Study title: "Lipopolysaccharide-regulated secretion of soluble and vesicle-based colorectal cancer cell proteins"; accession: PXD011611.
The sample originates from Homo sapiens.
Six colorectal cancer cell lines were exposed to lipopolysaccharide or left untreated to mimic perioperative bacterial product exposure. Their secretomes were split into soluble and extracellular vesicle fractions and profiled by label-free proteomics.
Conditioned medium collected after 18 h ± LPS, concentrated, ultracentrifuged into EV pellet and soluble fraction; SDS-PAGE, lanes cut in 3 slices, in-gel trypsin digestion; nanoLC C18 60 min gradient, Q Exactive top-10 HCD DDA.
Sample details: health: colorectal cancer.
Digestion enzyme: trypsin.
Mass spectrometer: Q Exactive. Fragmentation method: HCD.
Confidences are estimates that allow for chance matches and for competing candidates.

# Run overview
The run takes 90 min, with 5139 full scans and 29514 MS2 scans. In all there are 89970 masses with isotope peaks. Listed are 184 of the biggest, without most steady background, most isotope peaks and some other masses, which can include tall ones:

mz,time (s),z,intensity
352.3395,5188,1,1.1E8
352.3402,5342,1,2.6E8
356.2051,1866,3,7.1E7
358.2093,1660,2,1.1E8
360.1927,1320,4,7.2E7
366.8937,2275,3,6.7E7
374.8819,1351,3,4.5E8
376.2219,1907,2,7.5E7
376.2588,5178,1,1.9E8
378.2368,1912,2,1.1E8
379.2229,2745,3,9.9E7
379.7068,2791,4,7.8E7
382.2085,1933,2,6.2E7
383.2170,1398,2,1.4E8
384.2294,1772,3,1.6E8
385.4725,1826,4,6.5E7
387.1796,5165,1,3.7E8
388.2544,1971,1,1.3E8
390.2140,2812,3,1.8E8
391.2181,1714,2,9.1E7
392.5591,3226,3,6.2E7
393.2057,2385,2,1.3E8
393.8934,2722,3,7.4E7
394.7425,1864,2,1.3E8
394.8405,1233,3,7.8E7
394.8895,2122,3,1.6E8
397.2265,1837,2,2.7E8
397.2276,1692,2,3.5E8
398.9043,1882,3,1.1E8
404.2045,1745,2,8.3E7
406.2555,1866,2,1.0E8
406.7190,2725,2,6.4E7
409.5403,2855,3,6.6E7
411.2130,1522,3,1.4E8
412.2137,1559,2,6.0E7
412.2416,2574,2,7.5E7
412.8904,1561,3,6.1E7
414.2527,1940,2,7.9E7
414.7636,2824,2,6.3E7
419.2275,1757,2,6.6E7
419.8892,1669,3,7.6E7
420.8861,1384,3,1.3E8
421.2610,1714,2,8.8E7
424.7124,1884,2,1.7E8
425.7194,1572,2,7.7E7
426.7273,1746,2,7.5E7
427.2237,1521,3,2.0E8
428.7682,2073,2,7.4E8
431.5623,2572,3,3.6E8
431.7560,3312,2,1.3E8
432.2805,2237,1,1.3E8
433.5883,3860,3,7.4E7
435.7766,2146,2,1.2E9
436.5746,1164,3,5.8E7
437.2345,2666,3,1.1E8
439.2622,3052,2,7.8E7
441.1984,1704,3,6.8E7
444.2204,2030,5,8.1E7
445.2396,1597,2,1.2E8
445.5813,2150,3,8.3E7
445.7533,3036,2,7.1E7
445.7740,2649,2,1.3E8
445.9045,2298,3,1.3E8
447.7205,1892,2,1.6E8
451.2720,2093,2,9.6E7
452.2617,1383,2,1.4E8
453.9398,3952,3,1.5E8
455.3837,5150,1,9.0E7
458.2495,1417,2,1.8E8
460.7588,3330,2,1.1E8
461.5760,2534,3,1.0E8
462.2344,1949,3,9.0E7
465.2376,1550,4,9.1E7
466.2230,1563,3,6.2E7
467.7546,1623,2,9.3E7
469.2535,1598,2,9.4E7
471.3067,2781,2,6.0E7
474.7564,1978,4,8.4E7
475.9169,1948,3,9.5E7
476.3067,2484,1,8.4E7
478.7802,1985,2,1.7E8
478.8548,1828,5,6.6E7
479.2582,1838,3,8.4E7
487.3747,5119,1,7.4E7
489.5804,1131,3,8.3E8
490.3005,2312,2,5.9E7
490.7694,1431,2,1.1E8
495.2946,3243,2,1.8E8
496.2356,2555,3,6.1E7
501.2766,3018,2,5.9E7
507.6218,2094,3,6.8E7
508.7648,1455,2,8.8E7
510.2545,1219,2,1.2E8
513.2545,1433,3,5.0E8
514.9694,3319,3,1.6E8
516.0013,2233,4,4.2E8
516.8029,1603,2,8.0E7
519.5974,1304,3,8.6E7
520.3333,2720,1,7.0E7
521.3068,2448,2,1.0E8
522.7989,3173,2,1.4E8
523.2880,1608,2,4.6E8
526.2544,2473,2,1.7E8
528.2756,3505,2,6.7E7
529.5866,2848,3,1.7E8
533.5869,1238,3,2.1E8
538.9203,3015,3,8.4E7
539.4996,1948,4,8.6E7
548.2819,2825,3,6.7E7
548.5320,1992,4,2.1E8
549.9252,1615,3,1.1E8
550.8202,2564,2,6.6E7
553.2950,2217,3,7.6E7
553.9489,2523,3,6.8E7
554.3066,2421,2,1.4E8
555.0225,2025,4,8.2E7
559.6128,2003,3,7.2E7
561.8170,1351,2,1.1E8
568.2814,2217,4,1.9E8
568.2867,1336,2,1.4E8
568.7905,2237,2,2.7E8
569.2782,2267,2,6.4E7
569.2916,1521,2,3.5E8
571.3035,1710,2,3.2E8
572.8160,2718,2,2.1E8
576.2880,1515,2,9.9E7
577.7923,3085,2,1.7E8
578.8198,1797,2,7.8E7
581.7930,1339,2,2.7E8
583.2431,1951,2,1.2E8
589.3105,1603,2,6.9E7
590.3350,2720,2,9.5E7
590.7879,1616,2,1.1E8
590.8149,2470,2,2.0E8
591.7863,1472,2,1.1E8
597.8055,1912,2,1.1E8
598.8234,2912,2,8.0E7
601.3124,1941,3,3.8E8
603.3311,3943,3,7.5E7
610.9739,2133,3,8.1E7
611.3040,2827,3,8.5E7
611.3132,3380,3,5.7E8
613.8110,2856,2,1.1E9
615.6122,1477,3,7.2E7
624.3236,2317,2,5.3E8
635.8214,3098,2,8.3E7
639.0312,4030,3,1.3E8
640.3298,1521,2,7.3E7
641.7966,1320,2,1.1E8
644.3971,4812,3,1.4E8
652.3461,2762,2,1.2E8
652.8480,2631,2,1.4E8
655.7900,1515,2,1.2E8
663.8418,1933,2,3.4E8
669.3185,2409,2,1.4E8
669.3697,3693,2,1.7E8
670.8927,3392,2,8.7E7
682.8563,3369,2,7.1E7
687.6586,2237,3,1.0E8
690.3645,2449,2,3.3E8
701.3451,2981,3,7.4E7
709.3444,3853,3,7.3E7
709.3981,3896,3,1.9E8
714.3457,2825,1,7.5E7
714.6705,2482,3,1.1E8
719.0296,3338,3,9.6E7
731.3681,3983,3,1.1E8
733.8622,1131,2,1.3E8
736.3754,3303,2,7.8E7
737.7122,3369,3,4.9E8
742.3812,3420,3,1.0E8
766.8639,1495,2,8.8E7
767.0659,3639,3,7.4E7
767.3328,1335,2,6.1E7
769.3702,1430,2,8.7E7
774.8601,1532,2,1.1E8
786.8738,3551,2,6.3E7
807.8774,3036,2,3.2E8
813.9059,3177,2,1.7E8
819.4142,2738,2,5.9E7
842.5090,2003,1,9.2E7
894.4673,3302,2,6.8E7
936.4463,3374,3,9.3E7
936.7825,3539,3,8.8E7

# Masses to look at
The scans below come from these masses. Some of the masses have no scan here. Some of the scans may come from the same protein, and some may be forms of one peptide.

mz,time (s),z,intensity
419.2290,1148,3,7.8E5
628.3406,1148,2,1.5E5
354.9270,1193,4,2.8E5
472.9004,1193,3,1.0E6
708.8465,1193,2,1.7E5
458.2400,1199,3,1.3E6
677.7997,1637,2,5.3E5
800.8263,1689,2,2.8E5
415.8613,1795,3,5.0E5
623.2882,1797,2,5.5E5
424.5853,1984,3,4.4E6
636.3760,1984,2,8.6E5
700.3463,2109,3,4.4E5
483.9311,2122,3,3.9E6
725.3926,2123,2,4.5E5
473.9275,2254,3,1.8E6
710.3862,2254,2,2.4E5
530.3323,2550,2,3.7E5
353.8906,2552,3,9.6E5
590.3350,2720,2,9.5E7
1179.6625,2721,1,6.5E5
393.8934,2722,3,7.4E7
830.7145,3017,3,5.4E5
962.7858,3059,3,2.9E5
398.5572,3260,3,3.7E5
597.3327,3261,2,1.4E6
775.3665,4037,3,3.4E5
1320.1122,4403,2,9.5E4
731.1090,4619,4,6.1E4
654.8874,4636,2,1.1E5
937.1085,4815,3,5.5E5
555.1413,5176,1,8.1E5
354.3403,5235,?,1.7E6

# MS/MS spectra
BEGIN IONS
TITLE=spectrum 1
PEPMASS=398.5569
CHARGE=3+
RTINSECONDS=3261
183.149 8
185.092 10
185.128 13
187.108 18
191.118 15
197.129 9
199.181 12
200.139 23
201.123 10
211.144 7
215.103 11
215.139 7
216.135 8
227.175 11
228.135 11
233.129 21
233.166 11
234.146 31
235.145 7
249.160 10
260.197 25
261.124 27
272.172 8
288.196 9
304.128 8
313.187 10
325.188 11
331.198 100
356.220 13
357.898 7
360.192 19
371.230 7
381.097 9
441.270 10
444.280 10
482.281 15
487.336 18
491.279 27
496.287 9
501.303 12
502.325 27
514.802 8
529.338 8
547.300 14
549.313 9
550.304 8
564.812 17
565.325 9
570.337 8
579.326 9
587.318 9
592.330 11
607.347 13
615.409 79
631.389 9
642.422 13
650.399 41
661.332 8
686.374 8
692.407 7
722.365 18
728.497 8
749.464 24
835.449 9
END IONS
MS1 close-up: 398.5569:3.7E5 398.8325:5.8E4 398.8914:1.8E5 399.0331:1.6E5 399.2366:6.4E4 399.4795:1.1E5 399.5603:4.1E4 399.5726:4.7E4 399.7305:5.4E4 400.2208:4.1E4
Peaks accounted for: 200.14 a2, 216.14 y2-H2O, 228.14 b2, 234.15 y2, 313.19 y3-H2O, 325.19 b3, 331.20 y3, 360.19 int PYV, 444.28 y4, 587.32 b5, 607.35 y5
First choice: NLPYVYIPSK (very strong, 99%)
From: H/ACA ribonucleoprotein complex subunit 2 (NHP2, Q9NX24)

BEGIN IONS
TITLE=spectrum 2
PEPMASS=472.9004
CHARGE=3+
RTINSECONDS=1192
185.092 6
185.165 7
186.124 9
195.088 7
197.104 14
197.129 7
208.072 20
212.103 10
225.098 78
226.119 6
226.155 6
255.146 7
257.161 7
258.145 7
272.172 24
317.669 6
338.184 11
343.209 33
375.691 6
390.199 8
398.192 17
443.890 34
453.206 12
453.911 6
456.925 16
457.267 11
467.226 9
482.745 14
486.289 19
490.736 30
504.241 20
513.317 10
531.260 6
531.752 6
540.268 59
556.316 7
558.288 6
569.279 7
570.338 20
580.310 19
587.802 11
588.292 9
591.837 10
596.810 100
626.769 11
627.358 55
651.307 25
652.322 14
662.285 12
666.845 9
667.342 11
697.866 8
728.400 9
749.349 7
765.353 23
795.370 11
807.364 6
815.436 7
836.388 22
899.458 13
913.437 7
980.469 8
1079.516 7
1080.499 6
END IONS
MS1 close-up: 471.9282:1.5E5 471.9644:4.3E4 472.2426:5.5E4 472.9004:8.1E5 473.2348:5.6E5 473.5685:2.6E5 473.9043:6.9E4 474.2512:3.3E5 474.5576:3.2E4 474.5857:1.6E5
Peaks accounted for: 197.10 a2, 225.10 b2, 258.15 y2-H2O, 317.67 b6-H2O²⁺, 338.18 b3, 390.20 y3, 443.89 y11³⁺, 453.21 b4, 467.23 precursor-NH3³⁺, 482.75 y8²⁺, 504.24 y4, 531.26 y9-H2O²⁺, 531.75 y9-NH3²⁺, 540.27 y9²⁺, 587.80 y10-H2O²⁺, 588.29 y10-NH3²⁺, 596.81 y10²⁺, 651.31 y5, 749.35 b7-NH3, 765.35 y6, 836.39 y7, 913.44 b8, 1079.52 y9
First choice: SHIDKANFNNEK (very strong, 99%)
From: Acylphosphatase-1 (ACYP1, P07311)

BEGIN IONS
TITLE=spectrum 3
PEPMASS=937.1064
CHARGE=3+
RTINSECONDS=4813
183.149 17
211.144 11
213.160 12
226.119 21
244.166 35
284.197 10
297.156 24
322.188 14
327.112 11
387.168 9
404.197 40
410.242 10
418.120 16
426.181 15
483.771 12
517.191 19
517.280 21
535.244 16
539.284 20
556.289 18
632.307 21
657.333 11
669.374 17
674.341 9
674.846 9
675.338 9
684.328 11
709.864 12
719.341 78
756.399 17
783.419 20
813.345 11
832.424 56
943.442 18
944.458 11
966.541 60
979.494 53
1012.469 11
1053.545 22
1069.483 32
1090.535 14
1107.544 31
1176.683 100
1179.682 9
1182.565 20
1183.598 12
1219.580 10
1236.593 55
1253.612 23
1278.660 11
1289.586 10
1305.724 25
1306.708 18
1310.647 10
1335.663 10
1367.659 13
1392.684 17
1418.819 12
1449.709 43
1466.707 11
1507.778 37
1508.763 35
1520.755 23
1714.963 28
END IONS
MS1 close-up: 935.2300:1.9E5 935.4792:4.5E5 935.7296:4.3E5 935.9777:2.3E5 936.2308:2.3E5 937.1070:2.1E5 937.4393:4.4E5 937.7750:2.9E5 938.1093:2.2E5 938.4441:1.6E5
Peaks accounted for: -
First choice: unknown

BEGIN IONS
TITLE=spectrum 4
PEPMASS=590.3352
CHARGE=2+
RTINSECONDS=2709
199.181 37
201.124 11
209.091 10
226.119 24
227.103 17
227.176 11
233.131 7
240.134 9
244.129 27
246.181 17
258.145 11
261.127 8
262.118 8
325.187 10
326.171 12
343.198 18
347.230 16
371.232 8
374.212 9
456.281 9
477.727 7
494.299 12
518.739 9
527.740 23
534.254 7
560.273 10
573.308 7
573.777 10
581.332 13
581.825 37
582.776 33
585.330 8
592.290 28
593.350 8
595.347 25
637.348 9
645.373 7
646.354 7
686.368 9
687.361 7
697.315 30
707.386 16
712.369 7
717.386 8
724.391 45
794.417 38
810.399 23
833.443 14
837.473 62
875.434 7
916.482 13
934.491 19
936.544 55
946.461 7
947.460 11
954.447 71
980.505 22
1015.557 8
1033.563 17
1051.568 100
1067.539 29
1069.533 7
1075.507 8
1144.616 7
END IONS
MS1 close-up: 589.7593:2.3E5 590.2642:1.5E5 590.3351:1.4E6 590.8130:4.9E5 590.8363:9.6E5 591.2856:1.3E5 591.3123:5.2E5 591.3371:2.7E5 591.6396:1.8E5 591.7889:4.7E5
Peaks accounted for: 226.12 b2-H2O, 227.10 b2-NH3, 244.13 b2, 246.18 y2, 325.19 b3-H2O, 326.17 b3-NH3, 343.20 b3, 347.23 y3, 456.28 b4, 494.30 y4, 581.33 precursor-H2O²⁺, 581.83 precursor-NH3²⁺, 585.33 b5, 595.35 y5, 686.37 b6, 724.39 y6, 833.44 b7, 837.47 y7, 916.48 b8-H2O, 934.49 b8, 936.54 y8, 1015.56 b9-H2O, 1033.56 b9, 1051.57 y9
First choice: KDVLETFTVK (very strong, 99%)
From: CD9 antigen (CD9, P21926)
Likely co-fragmented peptide: ISGLIYEETR [z=2] - 201.12 b2, 258.15 b3, 371.23 b4, 534.25 y4, 697.32 y5, 810.40 y6, 980.51 y8, 1067.54 y9

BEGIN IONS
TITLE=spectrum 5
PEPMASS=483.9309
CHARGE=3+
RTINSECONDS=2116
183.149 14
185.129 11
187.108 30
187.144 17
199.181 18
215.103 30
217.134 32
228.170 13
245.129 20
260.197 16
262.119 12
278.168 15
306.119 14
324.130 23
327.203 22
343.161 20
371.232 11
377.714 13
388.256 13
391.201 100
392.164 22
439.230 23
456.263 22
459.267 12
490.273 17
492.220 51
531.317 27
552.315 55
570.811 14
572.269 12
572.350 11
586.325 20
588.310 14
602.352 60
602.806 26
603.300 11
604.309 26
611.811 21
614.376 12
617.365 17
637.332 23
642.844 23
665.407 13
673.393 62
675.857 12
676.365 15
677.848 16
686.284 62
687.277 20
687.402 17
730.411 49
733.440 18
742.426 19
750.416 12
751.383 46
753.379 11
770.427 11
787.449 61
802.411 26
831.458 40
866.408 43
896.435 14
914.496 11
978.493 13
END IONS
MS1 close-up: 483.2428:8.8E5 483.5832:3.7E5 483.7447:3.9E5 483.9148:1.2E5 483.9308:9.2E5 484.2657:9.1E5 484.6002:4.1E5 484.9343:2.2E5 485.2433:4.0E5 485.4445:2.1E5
Peaks accounted for: 228.17 b2, 260.20 y2, 343.16 int AE[Methyl]Q, 371.23 y3-NH3, 388.26 y3, 392.16 int PFM[Oxidation], 531.32 y4, 602.35 y5, 602.81 y11-H2O²⁺, 603.30 y11-NH3²⁺, 611.81 y11²⁺, 673.39 y6, 675.86 y12²⁺, 730.41 y7, 831.46 y8, 914.50 y9-CH4SO, 978.49 y9
First choice: VKPFM[Oxidation]TGAAE[Methyl]QIK (strong, 90%)
From: Translationally-controlled tumor protein (TPT1, P13693) (or a close relative)

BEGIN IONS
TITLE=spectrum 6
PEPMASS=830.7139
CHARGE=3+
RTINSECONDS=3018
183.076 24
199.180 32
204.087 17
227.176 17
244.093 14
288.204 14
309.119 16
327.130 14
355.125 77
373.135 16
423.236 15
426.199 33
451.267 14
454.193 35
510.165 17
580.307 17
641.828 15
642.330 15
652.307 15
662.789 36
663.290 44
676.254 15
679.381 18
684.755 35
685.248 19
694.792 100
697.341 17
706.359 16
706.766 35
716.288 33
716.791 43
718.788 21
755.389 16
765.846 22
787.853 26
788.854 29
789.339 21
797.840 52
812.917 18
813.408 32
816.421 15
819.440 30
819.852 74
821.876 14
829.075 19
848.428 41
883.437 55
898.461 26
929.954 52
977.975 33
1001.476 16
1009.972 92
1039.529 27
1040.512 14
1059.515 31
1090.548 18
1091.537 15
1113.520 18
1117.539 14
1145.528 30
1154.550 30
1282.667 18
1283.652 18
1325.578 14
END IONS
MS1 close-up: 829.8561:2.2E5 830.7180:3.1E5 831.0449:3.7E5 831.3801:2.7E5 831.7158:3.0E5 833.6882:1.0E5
Peaks accounted for: 183.08 b2-H2O, 244.09 int AGD, 288.20 y2, 355.13 b4-H2O, 373.14 b4, 451.27 y3, 454.19 b5-H2O, 510.17 int C[Carbamidomethyl]YAD, 580.31 y4, 641.83 y11²⁺, 642.33 y11²⁺ 13C, 679.38 y5, 697.34 y12-NH3²⁺, 755.39 y13²⁺, 812.92 y14²⁺, 816.42 y15-CH4SO²⁺, 819.44 y7-CH4SO, 848.43 y15²⁺, 883.44 y7, 929.95 y16²⁺, 977.98 y17-CH4SO²⁺, 1009.97 y17²⁺, 1039.53 y9, 1059.52 y18²⁺, 1090.55 y10-CH4SO, 1145.53 y20²⁺, 1154.55 y10, 1282.67 y11
First choice: EAGDVC[Carbamidomethyl]YADVQKDGVGM[Oxidation]VEYLR (very strong, 99%)
From: Serine/arginine-rich splicing factor 9 (SRSF9, Q13242)

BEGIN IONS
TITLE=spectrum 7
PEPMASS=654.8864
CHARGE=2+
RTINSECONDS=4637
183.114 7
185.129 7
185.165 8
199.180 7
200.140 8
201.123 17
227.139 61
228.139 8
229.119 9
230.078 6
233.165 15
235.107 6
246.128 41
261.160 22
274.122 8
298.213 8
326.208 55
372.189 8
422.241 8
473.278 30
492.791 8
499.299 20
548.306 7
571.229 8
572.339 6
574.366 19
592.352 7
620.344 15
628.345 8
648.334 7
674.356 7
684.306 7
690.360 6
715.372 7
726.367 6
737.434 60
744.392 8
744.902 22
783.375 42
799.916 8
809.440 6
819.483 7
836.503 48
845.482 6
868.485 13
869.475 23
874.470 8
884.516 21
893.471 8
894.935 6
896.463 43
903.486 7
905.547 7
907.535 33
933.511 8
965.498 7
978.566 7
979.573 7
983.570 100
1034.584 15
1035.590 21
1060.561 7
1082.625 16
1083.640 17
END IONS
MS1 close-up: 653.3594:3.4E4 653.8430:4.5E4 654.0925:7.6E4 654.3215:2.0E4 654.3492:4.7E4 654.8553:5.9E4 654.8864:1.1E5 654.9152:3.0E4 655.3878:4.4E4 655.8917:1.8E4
Peaks accounted for: 227.14 b2, 298.21 a3, 326.21 b3, 473.28 b4, 572.34 b5, 574.37 y5, 737.43 y6, 819.48 y7-NH3, 836.50 y7, 893.47 b8, 983.57 y8, 1082.63 y9
First choice: [Acetyl]-ALVFVYGTLKR (very strong, 99%)
From: Gamma-glutamylaminecyclotransferase (GGACT, Q9BVM4)

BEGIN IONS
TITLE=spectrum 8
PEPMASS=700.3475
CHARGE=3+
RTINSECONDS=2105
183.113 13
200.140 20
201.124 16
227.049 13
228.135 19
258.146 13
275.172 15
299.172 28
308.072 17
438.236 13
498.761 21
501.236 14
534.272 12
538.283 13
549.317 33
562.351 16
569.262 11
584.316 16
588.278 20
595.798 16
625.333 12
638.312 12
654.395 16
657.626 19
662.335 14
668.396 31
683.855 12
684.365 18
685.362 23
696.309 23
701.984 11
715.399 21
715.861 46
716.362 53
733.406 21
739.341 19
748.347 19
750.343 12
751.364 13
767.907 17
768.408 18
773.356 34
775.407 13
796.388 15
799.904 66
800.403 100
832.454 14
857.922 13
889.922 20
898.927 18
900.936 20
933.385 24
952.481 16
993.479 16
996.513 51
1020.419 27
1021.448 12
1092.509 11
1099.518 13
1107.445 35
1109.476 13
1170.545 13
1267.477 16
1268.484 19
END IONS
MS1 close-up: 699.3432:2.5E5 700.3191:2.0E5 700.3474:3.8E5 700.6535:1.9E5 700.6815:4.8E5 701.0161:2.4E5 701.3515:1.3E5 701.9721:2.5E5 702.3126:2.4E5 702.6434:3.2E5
Peaks accounted for: -
First choice: unassigned

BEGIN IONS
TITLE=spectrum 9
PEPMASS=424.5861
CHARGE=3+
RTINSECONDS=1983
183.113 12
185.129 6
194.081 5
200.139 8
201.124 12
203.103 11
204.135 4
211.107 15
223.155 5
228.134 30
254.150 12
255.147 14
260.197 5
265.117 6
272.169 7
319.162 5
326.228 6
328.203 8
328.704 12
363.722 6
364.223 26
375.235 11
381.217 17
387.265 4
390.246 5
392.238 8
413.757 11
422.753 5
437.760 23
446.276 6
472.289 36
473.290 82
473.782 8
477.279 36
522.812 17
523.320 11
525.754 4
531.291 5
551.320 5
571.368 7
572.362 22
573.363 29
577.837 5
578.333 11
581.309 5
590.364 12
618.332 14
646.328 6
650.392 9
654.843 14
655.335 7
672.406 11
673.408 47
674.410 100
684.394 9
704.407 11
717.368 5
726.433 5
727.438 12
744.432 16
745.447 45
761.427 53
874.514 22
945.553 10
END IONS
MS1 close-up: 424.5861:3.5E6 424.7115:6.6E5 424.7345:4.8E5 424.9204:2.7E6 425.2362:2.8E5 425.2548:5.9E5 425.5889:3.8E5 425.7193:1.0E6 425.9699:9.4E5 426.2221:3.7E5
Peaks accounted for: 200.14 a2, 211.11 b2-NH3, 228.13 b2, 381.22 y7²⁺, 390.25 y3, 437.76 y8²⁺, 477.28 y4, 522.81 y10²⁺, 551.32 b6-NH3, 577.84 y11-H2O²⁺, 578.33 y11-NH3²⁺, 590.36 y5, 704.41 y6, 761.43 y7, 874.51 y8, 945.55 y9
First choice: VQVALGNISSKR (very strong, 99%)
From: Dynactin subunit 3 (DCTN3, O75935)

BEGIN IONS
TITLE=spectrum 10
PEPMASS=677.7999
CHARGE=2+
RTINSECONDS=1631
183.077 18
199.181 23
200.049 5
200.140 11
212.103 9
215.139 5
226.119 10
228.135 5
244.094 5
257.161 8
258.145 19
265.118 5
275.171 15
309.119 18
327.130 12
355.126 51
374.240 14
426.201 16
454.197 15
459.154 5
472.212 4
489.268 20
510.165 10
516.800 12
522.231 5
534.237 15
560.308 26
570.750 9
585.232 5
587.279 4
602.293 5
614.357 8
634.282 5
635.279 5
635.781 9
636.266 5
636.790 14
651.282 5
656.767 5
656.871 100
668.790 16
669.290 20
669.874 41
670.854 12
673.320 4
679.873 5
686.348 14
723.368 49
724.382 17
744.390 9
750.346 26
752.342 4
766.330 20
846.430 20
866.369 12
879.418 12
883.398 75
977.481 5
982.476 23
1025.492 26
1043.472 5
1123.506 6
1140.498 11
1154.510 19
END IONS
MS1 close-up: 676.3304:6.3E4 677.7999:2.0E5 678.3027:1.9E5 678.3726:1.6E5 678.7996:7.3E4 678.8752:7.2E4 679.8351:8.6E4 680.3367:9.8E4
Peaks accounted for: 183.08 b2-H2O, 200.14 int VQ-CO, 228.14 int VQ, 244.09 int AGD, 257.16 y2-H2O, 258.15 y2-NH3, 275.17 y2, 355.13 b4-H2O, 374.24 y3, 454.20 b5-H2O, 472.21 b5, 489.27 y4, 510.17 int C[Carbamidomethyl]YAD, 560.31 y5, 668.79 precursor-H2O²⁺, 669.29 precursor-NH3²⁺, 723.37 y6, 866.37 y7-NH3, 883.40 y7, 982.48 y8, 1154.51 y10
First choice: EAGDVC[Carbamidomethyl]YADVQK (very strong, 99%)
From: Serine/arginine-rich splicing factor 9 (SRSF9, Q13242)

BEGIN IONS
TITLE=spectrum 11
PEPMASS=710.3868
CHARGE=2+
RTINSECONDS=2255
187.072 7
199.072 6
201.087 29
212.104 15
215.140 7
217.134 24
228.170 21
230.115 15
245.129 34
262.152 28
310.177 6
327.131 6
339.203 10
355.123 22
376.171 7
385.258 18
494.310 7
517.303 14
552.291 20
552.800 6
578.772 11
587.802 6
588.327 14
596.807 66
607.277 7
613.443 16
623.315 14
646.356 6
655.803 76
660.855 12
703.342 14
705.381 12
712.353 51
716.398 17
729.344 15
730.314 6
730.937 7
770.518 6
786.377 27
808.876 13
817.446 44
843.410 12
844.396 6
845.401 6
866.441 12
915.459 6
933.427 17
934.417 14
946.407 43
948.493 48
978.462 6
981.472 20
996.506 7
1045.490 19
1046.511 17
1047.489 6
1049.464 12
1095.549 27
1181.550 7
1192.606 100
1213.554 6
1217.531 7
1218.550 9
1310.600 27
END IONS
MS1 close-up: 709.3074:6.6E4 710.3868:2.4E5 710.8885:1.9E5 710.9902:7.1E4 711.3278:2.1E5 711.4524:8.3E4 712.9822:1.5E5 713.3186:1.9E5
Relative to scan 5, the neutral mass is about 30.01 Da lighter. Shared peaks include scan 5's b2. Moved by the same mass, divided by the ion's charge: that scan's y9 to 948.49, y11²⁺ to 596.81, y12²⁺ to 660.86.
Peaks accounted for: 212.10 int TGA-H2O, 228.17 b2, 230.12 int TGA, 376.17 int PFM, 517.30 y4, 587.80 y11-H2O²⁺, 588.33 y5, 596.81 y11²⁺, 660.86 y12²⁺, 716.40 y7, 817.45 y8, 948.49 y9, 1095.55 y10, 1192.61 y11
First choice: VKPFMTGAAEQIK (very strong, 99%)
From: Translationally-controlled tumor protein (TPT1, P13693) (or a close relative)
Likely co-fragmented peptide: EAGDVC[Carbamidomethyl]YADVYR [z=2] - 201.09 b2, 623.32 y5, 786.38 y6, 946.41 y7, 1217.53 y10

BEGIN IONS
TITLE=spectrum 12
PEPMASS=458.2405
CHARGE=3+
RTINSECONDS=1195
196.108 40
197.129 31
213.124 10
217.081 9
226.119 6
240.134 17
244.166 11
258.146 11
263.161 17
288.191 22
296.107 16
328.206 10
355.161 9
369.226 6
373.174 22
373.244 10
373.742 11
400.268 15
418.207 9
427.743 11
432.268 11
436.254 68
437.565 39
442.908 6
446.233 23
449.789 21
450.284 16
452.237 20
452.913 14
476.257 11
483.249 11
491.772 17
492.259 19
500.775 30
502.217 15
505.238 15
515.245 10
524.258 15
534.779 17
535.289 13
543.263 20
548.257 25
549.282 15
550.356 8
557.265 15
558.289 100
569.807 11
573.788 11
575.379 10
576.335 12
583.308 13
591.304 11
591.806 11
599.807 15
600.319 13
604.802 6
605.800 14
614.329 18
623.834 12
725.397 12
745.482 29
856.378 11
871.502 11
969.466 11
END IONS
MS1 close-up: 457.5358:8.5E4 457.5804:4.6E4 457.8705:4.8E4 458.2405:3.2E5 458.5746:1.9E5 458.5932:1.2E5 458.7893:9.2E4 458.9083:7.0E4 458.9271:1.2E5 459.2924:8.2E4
Peaks accounted for: 240.13 b2-H2O, 258.15 b2, 355.16 b3-H2O, 373.17 b3, 427.74 y7-NH3²⁺, 436.25 y7²⁺, 452.24 precursor-H2O³⁺, 491.77 y8-H2O²⁺, 492.26 y8-NH3²⁺, 500.78 y8²⁺, 502.22 b4, 548.26 b9-H2O²⁺, 549.28 y9-H2O²⁺, 557.27 b9²⁺, 558.29 y9²⁺, 604.80 b10-H2O²⁺, 725.40 int PQRETL, 871.50 y7
First choice: T[Formyl]KDEPQRETLK (very weak, 20%); alternatively [Formyl]-TKDEPQRETLK (very weak, 15%)
From: CD9 antigen (CD9, P21926), if the peptide is right

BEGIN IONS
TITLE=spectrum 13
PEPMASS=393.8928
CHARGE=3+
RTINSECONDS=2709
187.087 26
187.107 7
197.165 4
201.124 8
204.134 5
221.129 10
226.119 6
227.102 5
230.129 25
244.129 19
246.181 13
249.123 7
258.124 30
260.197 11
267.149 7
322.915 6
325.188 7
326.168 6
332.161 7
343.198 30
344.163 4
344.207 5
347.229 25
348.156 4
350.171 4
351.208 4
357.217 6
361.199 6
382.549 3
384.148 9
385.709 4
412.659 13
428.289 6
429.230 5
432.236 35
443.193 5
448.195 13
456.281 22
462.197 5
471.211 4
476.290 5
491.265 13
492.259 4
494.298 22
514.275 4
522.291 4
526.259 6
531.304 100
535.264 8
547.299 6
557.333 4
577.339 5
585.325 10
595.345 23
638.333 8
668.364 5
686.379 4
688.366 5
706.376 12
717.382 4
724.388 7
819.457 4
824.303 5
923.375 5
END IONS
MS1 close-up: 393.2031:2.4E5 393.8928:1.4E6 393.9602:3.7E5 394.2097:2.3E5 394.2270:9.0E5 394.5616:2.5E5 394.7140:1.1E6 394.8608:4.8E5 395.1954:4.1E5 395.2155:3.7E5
Same neutral mass as scan 4, at another charge and at about the same time. The peaks in common include that scan's b4, b5, b6, y2, y3, y4, y5 and y6.
Peaks accounted for: 226.12 b2-H2O, 227.10 b2-NH3, 244.13 b2, 246.18 y2, 325.19 b3-H2O, 326.17 b3-NH3, 332.16 int TFT-H2O, 343.20 b3, 347.23 y3, 350.17 int TFT, 428.29 a4, 456.28 b4, 476.29 y4-H2O, 494.30 y4, 557.33 a5, 577.34 y5-H2O, 585.33 b5, 595.35 y5, 668.36 b6-H2O, 686.38 b6, 706.38 y6-H2O, 724.39 y6, 819.46 y7-H2O
First choice: KDVLETFTVK (very strong, 99%)
From: CD9 antigen (CD9, P21926)

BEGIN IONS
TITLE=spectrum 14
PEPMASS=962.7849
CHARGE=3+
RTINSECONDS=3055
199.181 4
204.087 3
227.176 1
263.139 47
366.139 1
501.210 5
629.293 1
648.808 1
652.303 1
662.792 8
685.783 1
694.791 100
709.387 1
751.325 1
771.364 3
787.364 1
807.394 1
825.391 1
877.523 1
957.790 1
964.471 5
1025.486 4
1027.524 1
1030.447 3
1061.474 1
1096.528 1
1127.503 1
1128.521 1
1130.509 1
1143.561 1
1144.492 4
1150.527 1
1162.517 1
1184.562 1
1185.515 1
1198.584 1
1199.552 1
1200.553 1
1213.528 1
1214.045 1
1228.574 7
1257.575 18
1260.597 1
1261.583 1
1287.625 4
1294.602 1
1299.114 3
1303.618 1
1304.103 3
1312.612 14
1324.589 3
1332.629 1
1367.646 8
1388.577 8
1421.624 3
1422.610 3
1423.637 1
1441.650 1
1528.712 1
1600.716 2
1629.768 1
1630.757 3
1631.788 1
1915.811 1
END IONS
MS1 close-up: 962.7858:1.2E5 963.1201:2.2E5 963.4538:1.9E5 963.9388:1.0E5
Peaks accounted for: 263.14 y2, 629.29 b12²⁺, 771.36 b7, 1030.45 b10, 1143.56 y11, 1144.49 b11, 1162.52 b24-NH3²⁺, 1228.57 b25²⁺, 1257.58 b12, 1287.63 y13, 1303.62 b27-H2O²⁺, 1304.10 b27-NH3²⁺, 1312.61 b27²⁺, 1423.64 b14-H2O, 1441.65 b14, 1528.71 b15, 1629.77 y17, 1915.81 b20
First choice: VVGDREN[Deamidated]GSDNLPSSAGSGDKPLSDPAPF (moderate, 80%)
From: Tumor protein D54 (TPD52L2, O43399), if the peptide is right

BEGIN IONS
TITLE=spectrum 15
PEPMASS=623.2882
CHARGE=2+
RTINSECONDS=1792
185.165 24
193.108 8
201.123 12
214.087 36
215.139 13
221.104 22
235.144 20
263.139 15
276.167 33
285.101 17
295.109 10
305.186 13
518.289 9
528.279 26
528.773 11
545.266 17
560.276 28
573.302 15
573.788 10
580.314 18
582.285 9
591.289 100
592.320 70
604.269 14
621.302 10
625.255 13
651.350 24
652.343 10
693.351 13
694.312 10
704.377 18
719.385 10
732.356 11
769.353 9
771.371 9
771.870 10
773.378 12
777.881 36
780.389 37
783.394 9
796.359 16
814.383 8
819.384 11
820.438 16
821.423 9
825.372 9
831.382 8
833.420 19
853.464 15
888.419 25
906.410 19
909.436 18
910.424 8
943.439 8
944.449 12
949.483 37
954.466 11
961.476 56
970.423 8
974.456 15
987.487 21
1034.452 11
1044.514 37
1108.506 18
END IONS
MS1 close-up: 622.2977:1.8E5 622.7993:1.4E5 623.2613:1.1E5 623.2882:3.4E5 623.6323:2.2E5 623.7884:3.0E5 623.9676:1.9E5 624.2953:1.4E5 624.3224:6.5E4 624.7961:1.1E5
Peaks accounted for: 221.10 b2-CH4SO, 276.17 y2, 285.10 b2, 518.29 y4, 591.29 precursor-CH4SO²⁺, 704.38 y5, 833.42 y6, 906.41 b7-CH4SO, 944.45 y7-NH3, 961.48 y7, 970.42 b7, 1044.51 y8-CH4SO, 1108.51 y8
First choice: HM[Oxidation]QEWLETR (very strong, 99%)
From: Acylphosphatase-1 (ACYP1, P07311)

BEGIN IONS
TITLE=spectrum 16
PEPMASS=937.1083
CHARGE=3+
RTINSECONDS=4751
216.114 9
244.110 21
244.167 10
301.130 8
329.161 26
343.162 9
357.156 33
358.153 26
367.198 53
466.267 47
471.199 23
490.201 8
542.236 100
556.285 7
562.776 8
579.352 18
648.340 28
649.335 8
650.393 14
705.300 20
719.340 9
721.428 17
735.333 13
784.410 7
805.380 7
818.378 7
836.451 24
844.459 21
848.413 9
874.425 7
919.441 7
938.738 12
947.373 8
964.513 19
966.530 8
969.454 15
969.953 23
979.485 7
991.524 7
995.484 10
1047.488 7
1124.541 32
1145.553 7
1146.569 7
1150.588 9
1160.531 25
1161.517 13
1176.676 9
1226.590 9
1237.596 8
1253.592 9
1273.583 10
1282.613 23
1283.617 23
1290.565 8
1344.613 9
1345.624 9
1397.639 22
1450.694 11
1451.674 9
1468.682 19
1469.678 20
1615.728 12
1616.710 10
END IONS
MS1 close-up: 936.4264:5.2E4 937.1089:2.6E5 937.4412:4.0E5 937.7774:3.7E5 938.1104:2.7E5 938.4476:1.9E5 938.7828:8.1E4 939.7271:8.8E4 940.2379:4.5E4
Peaks accounted for: -
First choice: no confident match

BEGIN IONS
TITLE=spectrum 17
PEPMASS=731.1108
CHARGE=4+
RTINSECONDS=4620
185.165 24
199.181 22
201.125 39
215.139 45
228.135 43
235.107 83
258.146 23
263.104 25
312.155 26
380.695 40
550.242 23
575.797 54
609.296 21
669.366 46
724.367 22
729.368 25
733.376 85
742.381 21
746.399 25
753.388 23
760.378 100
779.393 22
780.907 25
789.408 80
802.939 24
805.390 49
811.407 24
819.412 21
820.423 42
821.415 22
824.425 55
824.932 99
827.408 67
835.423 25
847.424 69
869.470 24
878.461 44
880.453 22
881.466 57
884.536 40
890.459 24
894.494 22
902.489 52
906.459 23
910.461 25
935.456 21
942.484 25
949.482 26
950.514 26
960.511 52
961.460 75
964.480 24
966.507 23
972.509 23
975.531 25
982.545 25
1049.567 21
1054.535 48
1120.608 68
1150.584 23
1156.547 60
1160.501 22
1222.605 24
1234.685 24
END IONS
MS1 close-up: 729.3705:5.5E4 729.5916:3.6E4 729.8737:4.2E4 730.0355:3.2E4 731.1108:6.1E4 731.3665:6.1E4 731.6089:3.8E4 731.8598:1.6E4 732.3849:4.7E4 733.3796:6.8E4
Peaks accounted for: 669.37 b6, 742.38 y6-H2O, 789.41 y14²⁺, 824.93 y15²⁺, 847.42 y7, 881.47 y16²⁺, 960.51 y8, 1160.50 b10
First choice: AIHYALNC[Carbamidomethyl]C[Carbamidomethyl]GLAGGVEQFISDIC[Carbamidomethyl]PKK (weak, 60%)
From: CD9 antigen (CD9, P21926), if the peptide is right

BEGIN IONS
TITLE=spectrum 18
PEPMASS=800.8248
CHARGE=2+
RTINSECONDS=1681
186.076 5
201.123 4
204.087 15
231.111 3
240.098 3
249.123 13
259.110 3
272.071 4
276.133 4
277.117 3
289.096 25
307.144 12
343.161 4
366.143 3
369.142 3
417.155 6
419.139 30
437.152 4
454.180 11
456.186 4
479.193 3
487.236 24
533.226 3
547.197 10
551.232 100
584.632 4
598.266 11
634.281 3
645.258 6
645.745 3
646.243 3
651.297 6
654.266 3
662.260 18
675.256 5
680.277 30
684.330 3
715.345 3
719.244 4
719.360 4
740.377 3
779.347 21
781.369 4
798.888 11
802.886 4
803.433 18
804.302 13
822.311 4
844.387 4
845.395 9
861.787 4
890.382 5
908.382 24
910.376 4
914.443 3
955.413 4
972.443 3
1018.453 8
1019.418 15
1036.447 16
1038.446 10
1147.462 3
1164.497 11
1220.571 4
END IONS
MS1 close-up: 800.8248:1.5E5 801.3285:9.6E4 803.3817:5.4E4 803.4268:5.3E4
Peaks accounted for: 249.12 a2, 259.11 b2-H2O, 277.12 b2, 289.10 int C[Carbamidomethyl]Q, 307.14 y2, 417.16 int C[Carbamidomethyl]QQ, 419.14 b3-H2O, 437.15 b3, 454.18 y3, 487.24 y4-CH4SO, 547.20 b4-H2O, 551.23 y4, 654.27 y10-NH3²⁺, 662.26 y5-H2O, 675.26 b5-H2O, 680.28 y5, 715.35 y6-CH4SO, 779.35 y6, 804.30 b6-H2O, 822.31 b6, 844.39 y7-CH4SO, 890.38 y7-H2O, 908.38 y7, 972.44 y8-CH4SO, 1018.45 y8-H2O, 1019.42 y8-NH3, 1036.45 y8, 1147.46 b9, 1164.50 y9
First choice: EFC[Carbamidomethyl]QQEVEPM[Oxidation]C[Carbamidomethyl]K (very strong, 99%)
From: Ubiquitin thioesterase OTUB1 (OTUB1, Q96FW1)

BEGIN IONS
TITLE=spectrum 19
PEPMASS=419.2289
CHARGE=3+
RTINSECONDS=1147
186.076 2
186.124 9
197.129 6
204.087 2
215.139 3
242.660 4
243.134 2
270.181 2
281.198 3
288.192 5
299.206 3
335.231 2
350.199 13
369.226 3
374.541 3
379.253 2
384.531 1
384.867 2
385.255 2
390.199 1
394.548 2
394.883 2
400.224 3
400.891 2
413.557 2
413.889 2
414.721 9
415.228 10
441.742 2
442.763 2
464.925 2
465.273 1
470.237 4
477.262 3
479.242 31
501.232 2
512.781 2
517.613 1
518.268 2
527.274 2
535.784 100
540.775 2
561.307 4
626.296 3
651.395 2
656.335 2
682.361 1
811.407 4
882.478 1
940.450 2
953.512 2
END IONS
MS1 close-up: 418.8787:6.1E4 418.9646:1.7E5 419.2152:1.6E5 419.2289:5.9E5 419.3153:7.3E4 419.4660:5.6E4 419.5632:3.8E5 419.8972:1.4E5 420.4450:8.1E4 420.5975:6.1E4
Peaks accounted for: 186.12 b2, 215.14 int LE-CO, 243.13 int LE, 281.20 b3-H2O, 299.21 b3, 350.20 y5²⁺, 400.22 y9³⁺, 413.56 precursor-NH3³⁺, 413.89 precursor-NH3³⁺ 13C, 414.72 y6²⁺, 415.23 y3, 470.24 y7-H2O²⁺, 479.24 y7²⁺, 527.27 y8-NH3²⁺, 535.78 y8²⁺, 682.36 y5-NH3, 811.41 y6-NH3, 940.45 y7-NH3
First choice: GKLEEQRPE[Methyl]R (strong, 85%)
From: Translationally-controlled tumor protein (TPT1, P13693)

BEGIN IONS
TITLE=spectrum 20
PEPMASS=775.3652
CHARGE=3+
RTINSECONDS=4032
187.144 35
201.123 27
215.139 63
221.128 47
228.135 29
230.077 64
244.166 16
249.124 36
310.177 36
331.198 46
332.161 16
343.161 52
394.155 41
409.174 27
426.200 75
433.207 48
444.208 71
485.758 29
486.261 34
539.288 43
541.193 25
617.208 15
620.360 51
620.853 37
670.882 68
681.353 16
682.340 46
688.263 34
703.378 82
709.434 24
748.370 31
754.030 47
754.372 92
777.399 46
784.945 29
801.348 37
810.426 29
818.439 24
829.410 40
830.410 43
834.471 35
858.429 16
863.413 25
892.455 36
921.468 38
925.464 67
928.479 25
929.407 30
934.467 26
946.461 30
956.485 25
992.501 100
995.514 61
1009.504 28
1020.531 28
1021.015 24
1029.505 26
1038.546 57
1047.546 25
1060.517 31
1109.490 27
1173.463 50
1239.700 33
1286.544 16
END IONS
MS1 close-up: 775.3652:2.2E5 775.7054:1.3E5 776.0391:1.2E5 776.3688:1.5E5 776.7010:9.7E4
Peaks accounted for: 331.20 y3, 394.16 b3, 541.19 b4, 682.34 y6, 688.26 b5, 801.35 b6, 810.43 y7, 892.46 y15²⁺, 925.46 y8, 929.41 b7, 1020.53 y9-H2O, 1038.55 y9, 1173.46 b9, 1286.54 b10
First choice: C[Pyro-carbamidomethyl]LHM[Oxidation]FLQDEIIDKSYTPSK (moderate, 70%)
From: Sorting nexin-3 (SNX3, O60493), if the peptide is right

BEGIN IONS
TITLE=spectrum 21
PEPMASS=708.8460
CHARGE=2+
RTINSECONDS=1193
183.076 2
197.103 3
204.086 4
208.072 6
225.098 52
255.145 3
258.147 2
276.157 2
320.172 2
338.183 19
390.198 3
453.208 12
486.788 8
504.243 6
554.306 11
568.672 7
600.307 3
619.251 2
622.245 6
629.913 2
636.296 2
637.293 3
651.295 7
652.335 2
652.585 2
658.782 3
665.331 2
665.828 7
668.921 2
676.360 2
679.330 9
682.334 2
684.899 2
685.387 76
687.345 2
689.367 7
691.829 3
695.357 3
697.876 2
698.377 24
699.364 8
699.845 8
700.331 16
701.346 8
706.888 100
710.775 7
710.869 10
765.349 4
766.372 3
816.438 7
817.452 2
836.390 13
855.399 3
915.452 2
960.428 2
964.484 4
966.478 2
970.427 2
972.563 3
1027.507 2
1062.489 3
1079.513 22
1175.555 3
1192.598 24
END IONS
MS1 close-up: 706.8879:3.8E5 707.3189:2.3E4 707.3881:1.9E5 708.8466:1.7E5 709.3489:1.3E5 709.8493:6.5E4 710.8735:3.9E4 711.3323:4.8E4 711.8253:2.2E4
Same neutral mass as scan 2, in a different charge state and at about the same time. Recurring here: that scan's b2, b3, b4, y3, y4, y6, y7 and y9.
Peaks accounted for: 197.10 a2, 225.10 b2, 258.15 y2-H2O, 276.16 y2, 320.17 b3-H2O, 338.18 b3, 390.20 y3, 453.21 b4, 504.24 y4, 652.34 b6, 665.33 y11²⁺, 699.85 precursor-H2O²⁺, 700.33 precursor-NH3²⁺, 765.35 y6, 836.39 y7, 964.48 y8, 1027.51 b9, 1062.49 y9-NH3, 1079.51 y9, 1175.56 y10-NH3, 1192.60 y10
First choice: SHIDKANFNNEK (very strong, 99%)
From: Acylphosphatase-1 (ACYP1, P07311)

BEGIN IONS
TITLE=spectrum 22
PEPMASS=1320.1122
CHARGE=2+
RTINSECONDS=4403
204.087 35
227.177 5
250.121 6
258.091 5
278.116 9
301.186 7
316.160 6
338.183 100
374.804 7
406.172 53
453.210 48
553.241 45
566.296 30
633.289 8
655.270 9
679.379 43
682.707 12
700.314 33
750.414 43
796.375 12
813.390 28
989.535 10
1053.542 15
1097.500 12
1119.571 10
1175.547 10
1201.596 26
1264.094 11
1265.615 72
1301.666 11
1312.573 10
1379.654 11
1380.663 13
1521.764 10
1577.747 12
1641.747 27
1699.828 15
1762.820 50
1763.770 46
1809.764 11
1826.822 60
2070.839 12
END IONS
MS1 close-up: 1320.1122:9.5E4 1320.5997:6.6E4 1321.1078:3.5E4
Peaks accounted for: 227.18 int LL, 250.12 a2, 278.12 b2, 338.18 y2, 406.17 b3, 453.21 y3, 553.24 b4, 566.30 y4, 679.38 y5, 700.31 b5, 750.41 y6, 796.38 b6-NH3, 813.39 b6, 1053.54 y9, 1265.62 y11, 1379.65 y12, 1380.66 y12 13C, 1762.82 y16-CH4SO, 1809.76 y16-NH3, 1826.82 y16
First choice: NYQFFIGENM[Oxidation]NPDGM[Oxidation]VALLDYR (strong, 90%)
From: Translationally-controlled tumor protein (TPT1, P13693)

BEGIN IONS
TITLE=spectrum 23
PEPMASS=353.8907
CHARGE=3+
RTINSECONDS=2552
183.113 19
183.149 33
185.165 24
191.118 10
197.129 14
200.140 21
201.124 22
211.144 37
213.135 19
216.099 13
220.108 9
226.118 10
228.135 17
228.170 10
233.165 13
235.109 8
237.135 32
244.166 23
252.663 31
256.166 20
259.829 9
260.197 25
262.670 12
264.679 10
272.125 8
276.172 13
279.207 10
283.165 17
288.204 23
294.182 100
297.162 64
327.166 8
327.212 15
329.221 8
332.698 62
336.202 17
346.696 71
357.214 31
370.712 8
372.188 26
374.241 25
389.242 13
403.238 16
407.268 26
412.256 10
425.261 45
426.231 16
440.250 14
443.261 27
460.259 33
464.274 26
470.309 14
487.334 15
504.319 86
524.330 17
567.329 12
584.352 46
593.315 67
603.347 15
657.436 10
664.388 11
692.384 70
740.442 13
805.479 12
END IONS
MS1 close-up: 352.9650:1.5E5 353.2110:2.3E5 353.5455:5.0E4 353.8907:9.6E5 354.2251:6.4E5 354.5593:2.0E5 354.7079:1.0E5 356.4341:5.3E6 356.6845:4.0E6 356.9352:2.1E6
Peaks accounted for: 211.14 b2-NH3, 228.17 b2, 252.66 y4²⁺, 276.17 y2-H2O, 294.18 y2, 329.22 b3, 407.27 y3, 426.23 b4-NH3, 443.26 b4, 504.32 y4
First choice: VKTNLPIFK (very strong, 99%)
From: Sorting nexin-3 (SNX3, O60493)

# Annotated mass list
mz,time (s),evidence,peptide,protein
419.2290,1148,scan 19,GKLEEQRPE[Methyl]R,TPT1
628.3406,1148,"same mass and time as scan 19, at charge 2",GKLEEQRPE[Methyl]R,TPT1
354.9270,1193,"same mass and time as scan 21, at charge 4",SHIDKANFNNEK,ACYP1
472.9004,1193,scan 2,SHIDKANFNNEK,ACYP1
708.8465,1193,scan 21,SHIDKANFNNEK,ACYP1
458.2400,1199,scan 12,T[Formyl]KDEPQRETLK (only a guess),"CD9, if the peptide is right"
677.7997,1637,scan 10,EAGDVC[Carbamidomethyl]YADVQK,SRSF9
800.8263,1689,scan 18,EFC[Carbamidomethyl]QQEVEPM[Oxidation]C[Carbamidomethyl]K,OTUB1
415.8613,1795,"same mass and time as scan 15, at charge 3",HM[Oxidation]QEWLETR,ACYP1
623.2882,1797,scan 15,HM[Oxidation]QEWLETR,ACYP1
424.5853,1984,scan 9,VQVALGNISSKR,DCTN3
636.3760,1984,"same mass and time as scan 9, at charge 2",VQVALGNISSKR,DCTN3
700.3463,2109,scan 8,no label,-
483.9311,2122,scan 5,VKPFM[Oxidation]TGAAE[Methyl]QIK,TPT1 (or a close relative)
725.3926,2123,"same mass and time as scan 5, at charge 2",VKPFM[Oxidation]TGAAE[Methyl]QIK,TPT1 (or a close relative)
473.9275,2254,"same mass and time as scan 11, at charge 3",VKPFMTGAAEQIK,TPT1 (or a close relative)
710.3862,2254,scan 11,VKPFMTGAAEQIK,TPT1 (or a close relative)
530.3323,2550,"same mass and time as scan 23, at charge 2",VKTNLPIFK,SNX3
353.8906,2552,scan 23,VKTNLPIFK,SNX3
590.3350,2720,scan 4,KDVLETFTVK,CD9
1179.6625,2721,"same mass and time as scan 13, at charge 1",KDVLETFTVK,CD9
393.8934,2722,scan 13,KDVLETFTVK,CD9
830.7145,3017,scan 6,EAGDVC[Carbamidomethyl]YADVQKDGVGM[Oxidation]VEYLR,SRSF9
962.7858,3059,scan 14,VVGDREN[Deamidated]GSDNLPSSAGSGDKPLSDPAPF (uncertain),"TPD52L2, if the peptide is right"
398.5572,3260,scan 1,NLPYVYIPSK,NHP2
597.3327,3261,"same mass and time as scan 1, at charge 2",NLPYVYIPSK,NHP2
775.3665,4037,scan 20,C[Pyro-carbamidomethyl]LHM[Oxidation]FLQDEIIDKSYTPSK (uncertain),"SNX3, if the peptide is right"
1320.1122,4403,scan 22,NYQFFIGENM[Oxidation]NPDGM[Oxidation]VALLDYR,TPT1
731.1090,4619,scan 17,AIHYALNC[Carbamidomethyl]C[Carbamidomethyl]GLAGGVEQFISDIC[Carbamidomethyl]PKK (uncertain),"CD9, if the peptide is right"
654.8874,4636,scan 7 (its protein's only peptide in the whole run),[Acetyl]-ALVFVYGTLKR,GGACT (rests on one peptide)
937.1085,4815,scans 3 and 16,no label,-
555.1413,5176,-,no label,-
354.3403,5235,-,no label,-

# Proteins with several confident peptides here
- Scans 2, 15 and 21: 2 peptides of Acylphosphatase-1 (ACYP1, P07311). These scans cover residues 61-69 and 74-85 of its 99 residues.
- Scans 5, 11, 19 and 22: 3 peptides of Translationally-controlled tumor protein (TPT1, P13693). These scans cover residues 101-123 and 131-152 of its 172 residues. 1 of the peptides could also come from a close relative.
- Scans 6 and 10: 2 peptides of Serine/arginine-rich splicing factor 9 (SRSF9, Q13242). These scans cover residues 133-154 of its 221 residues.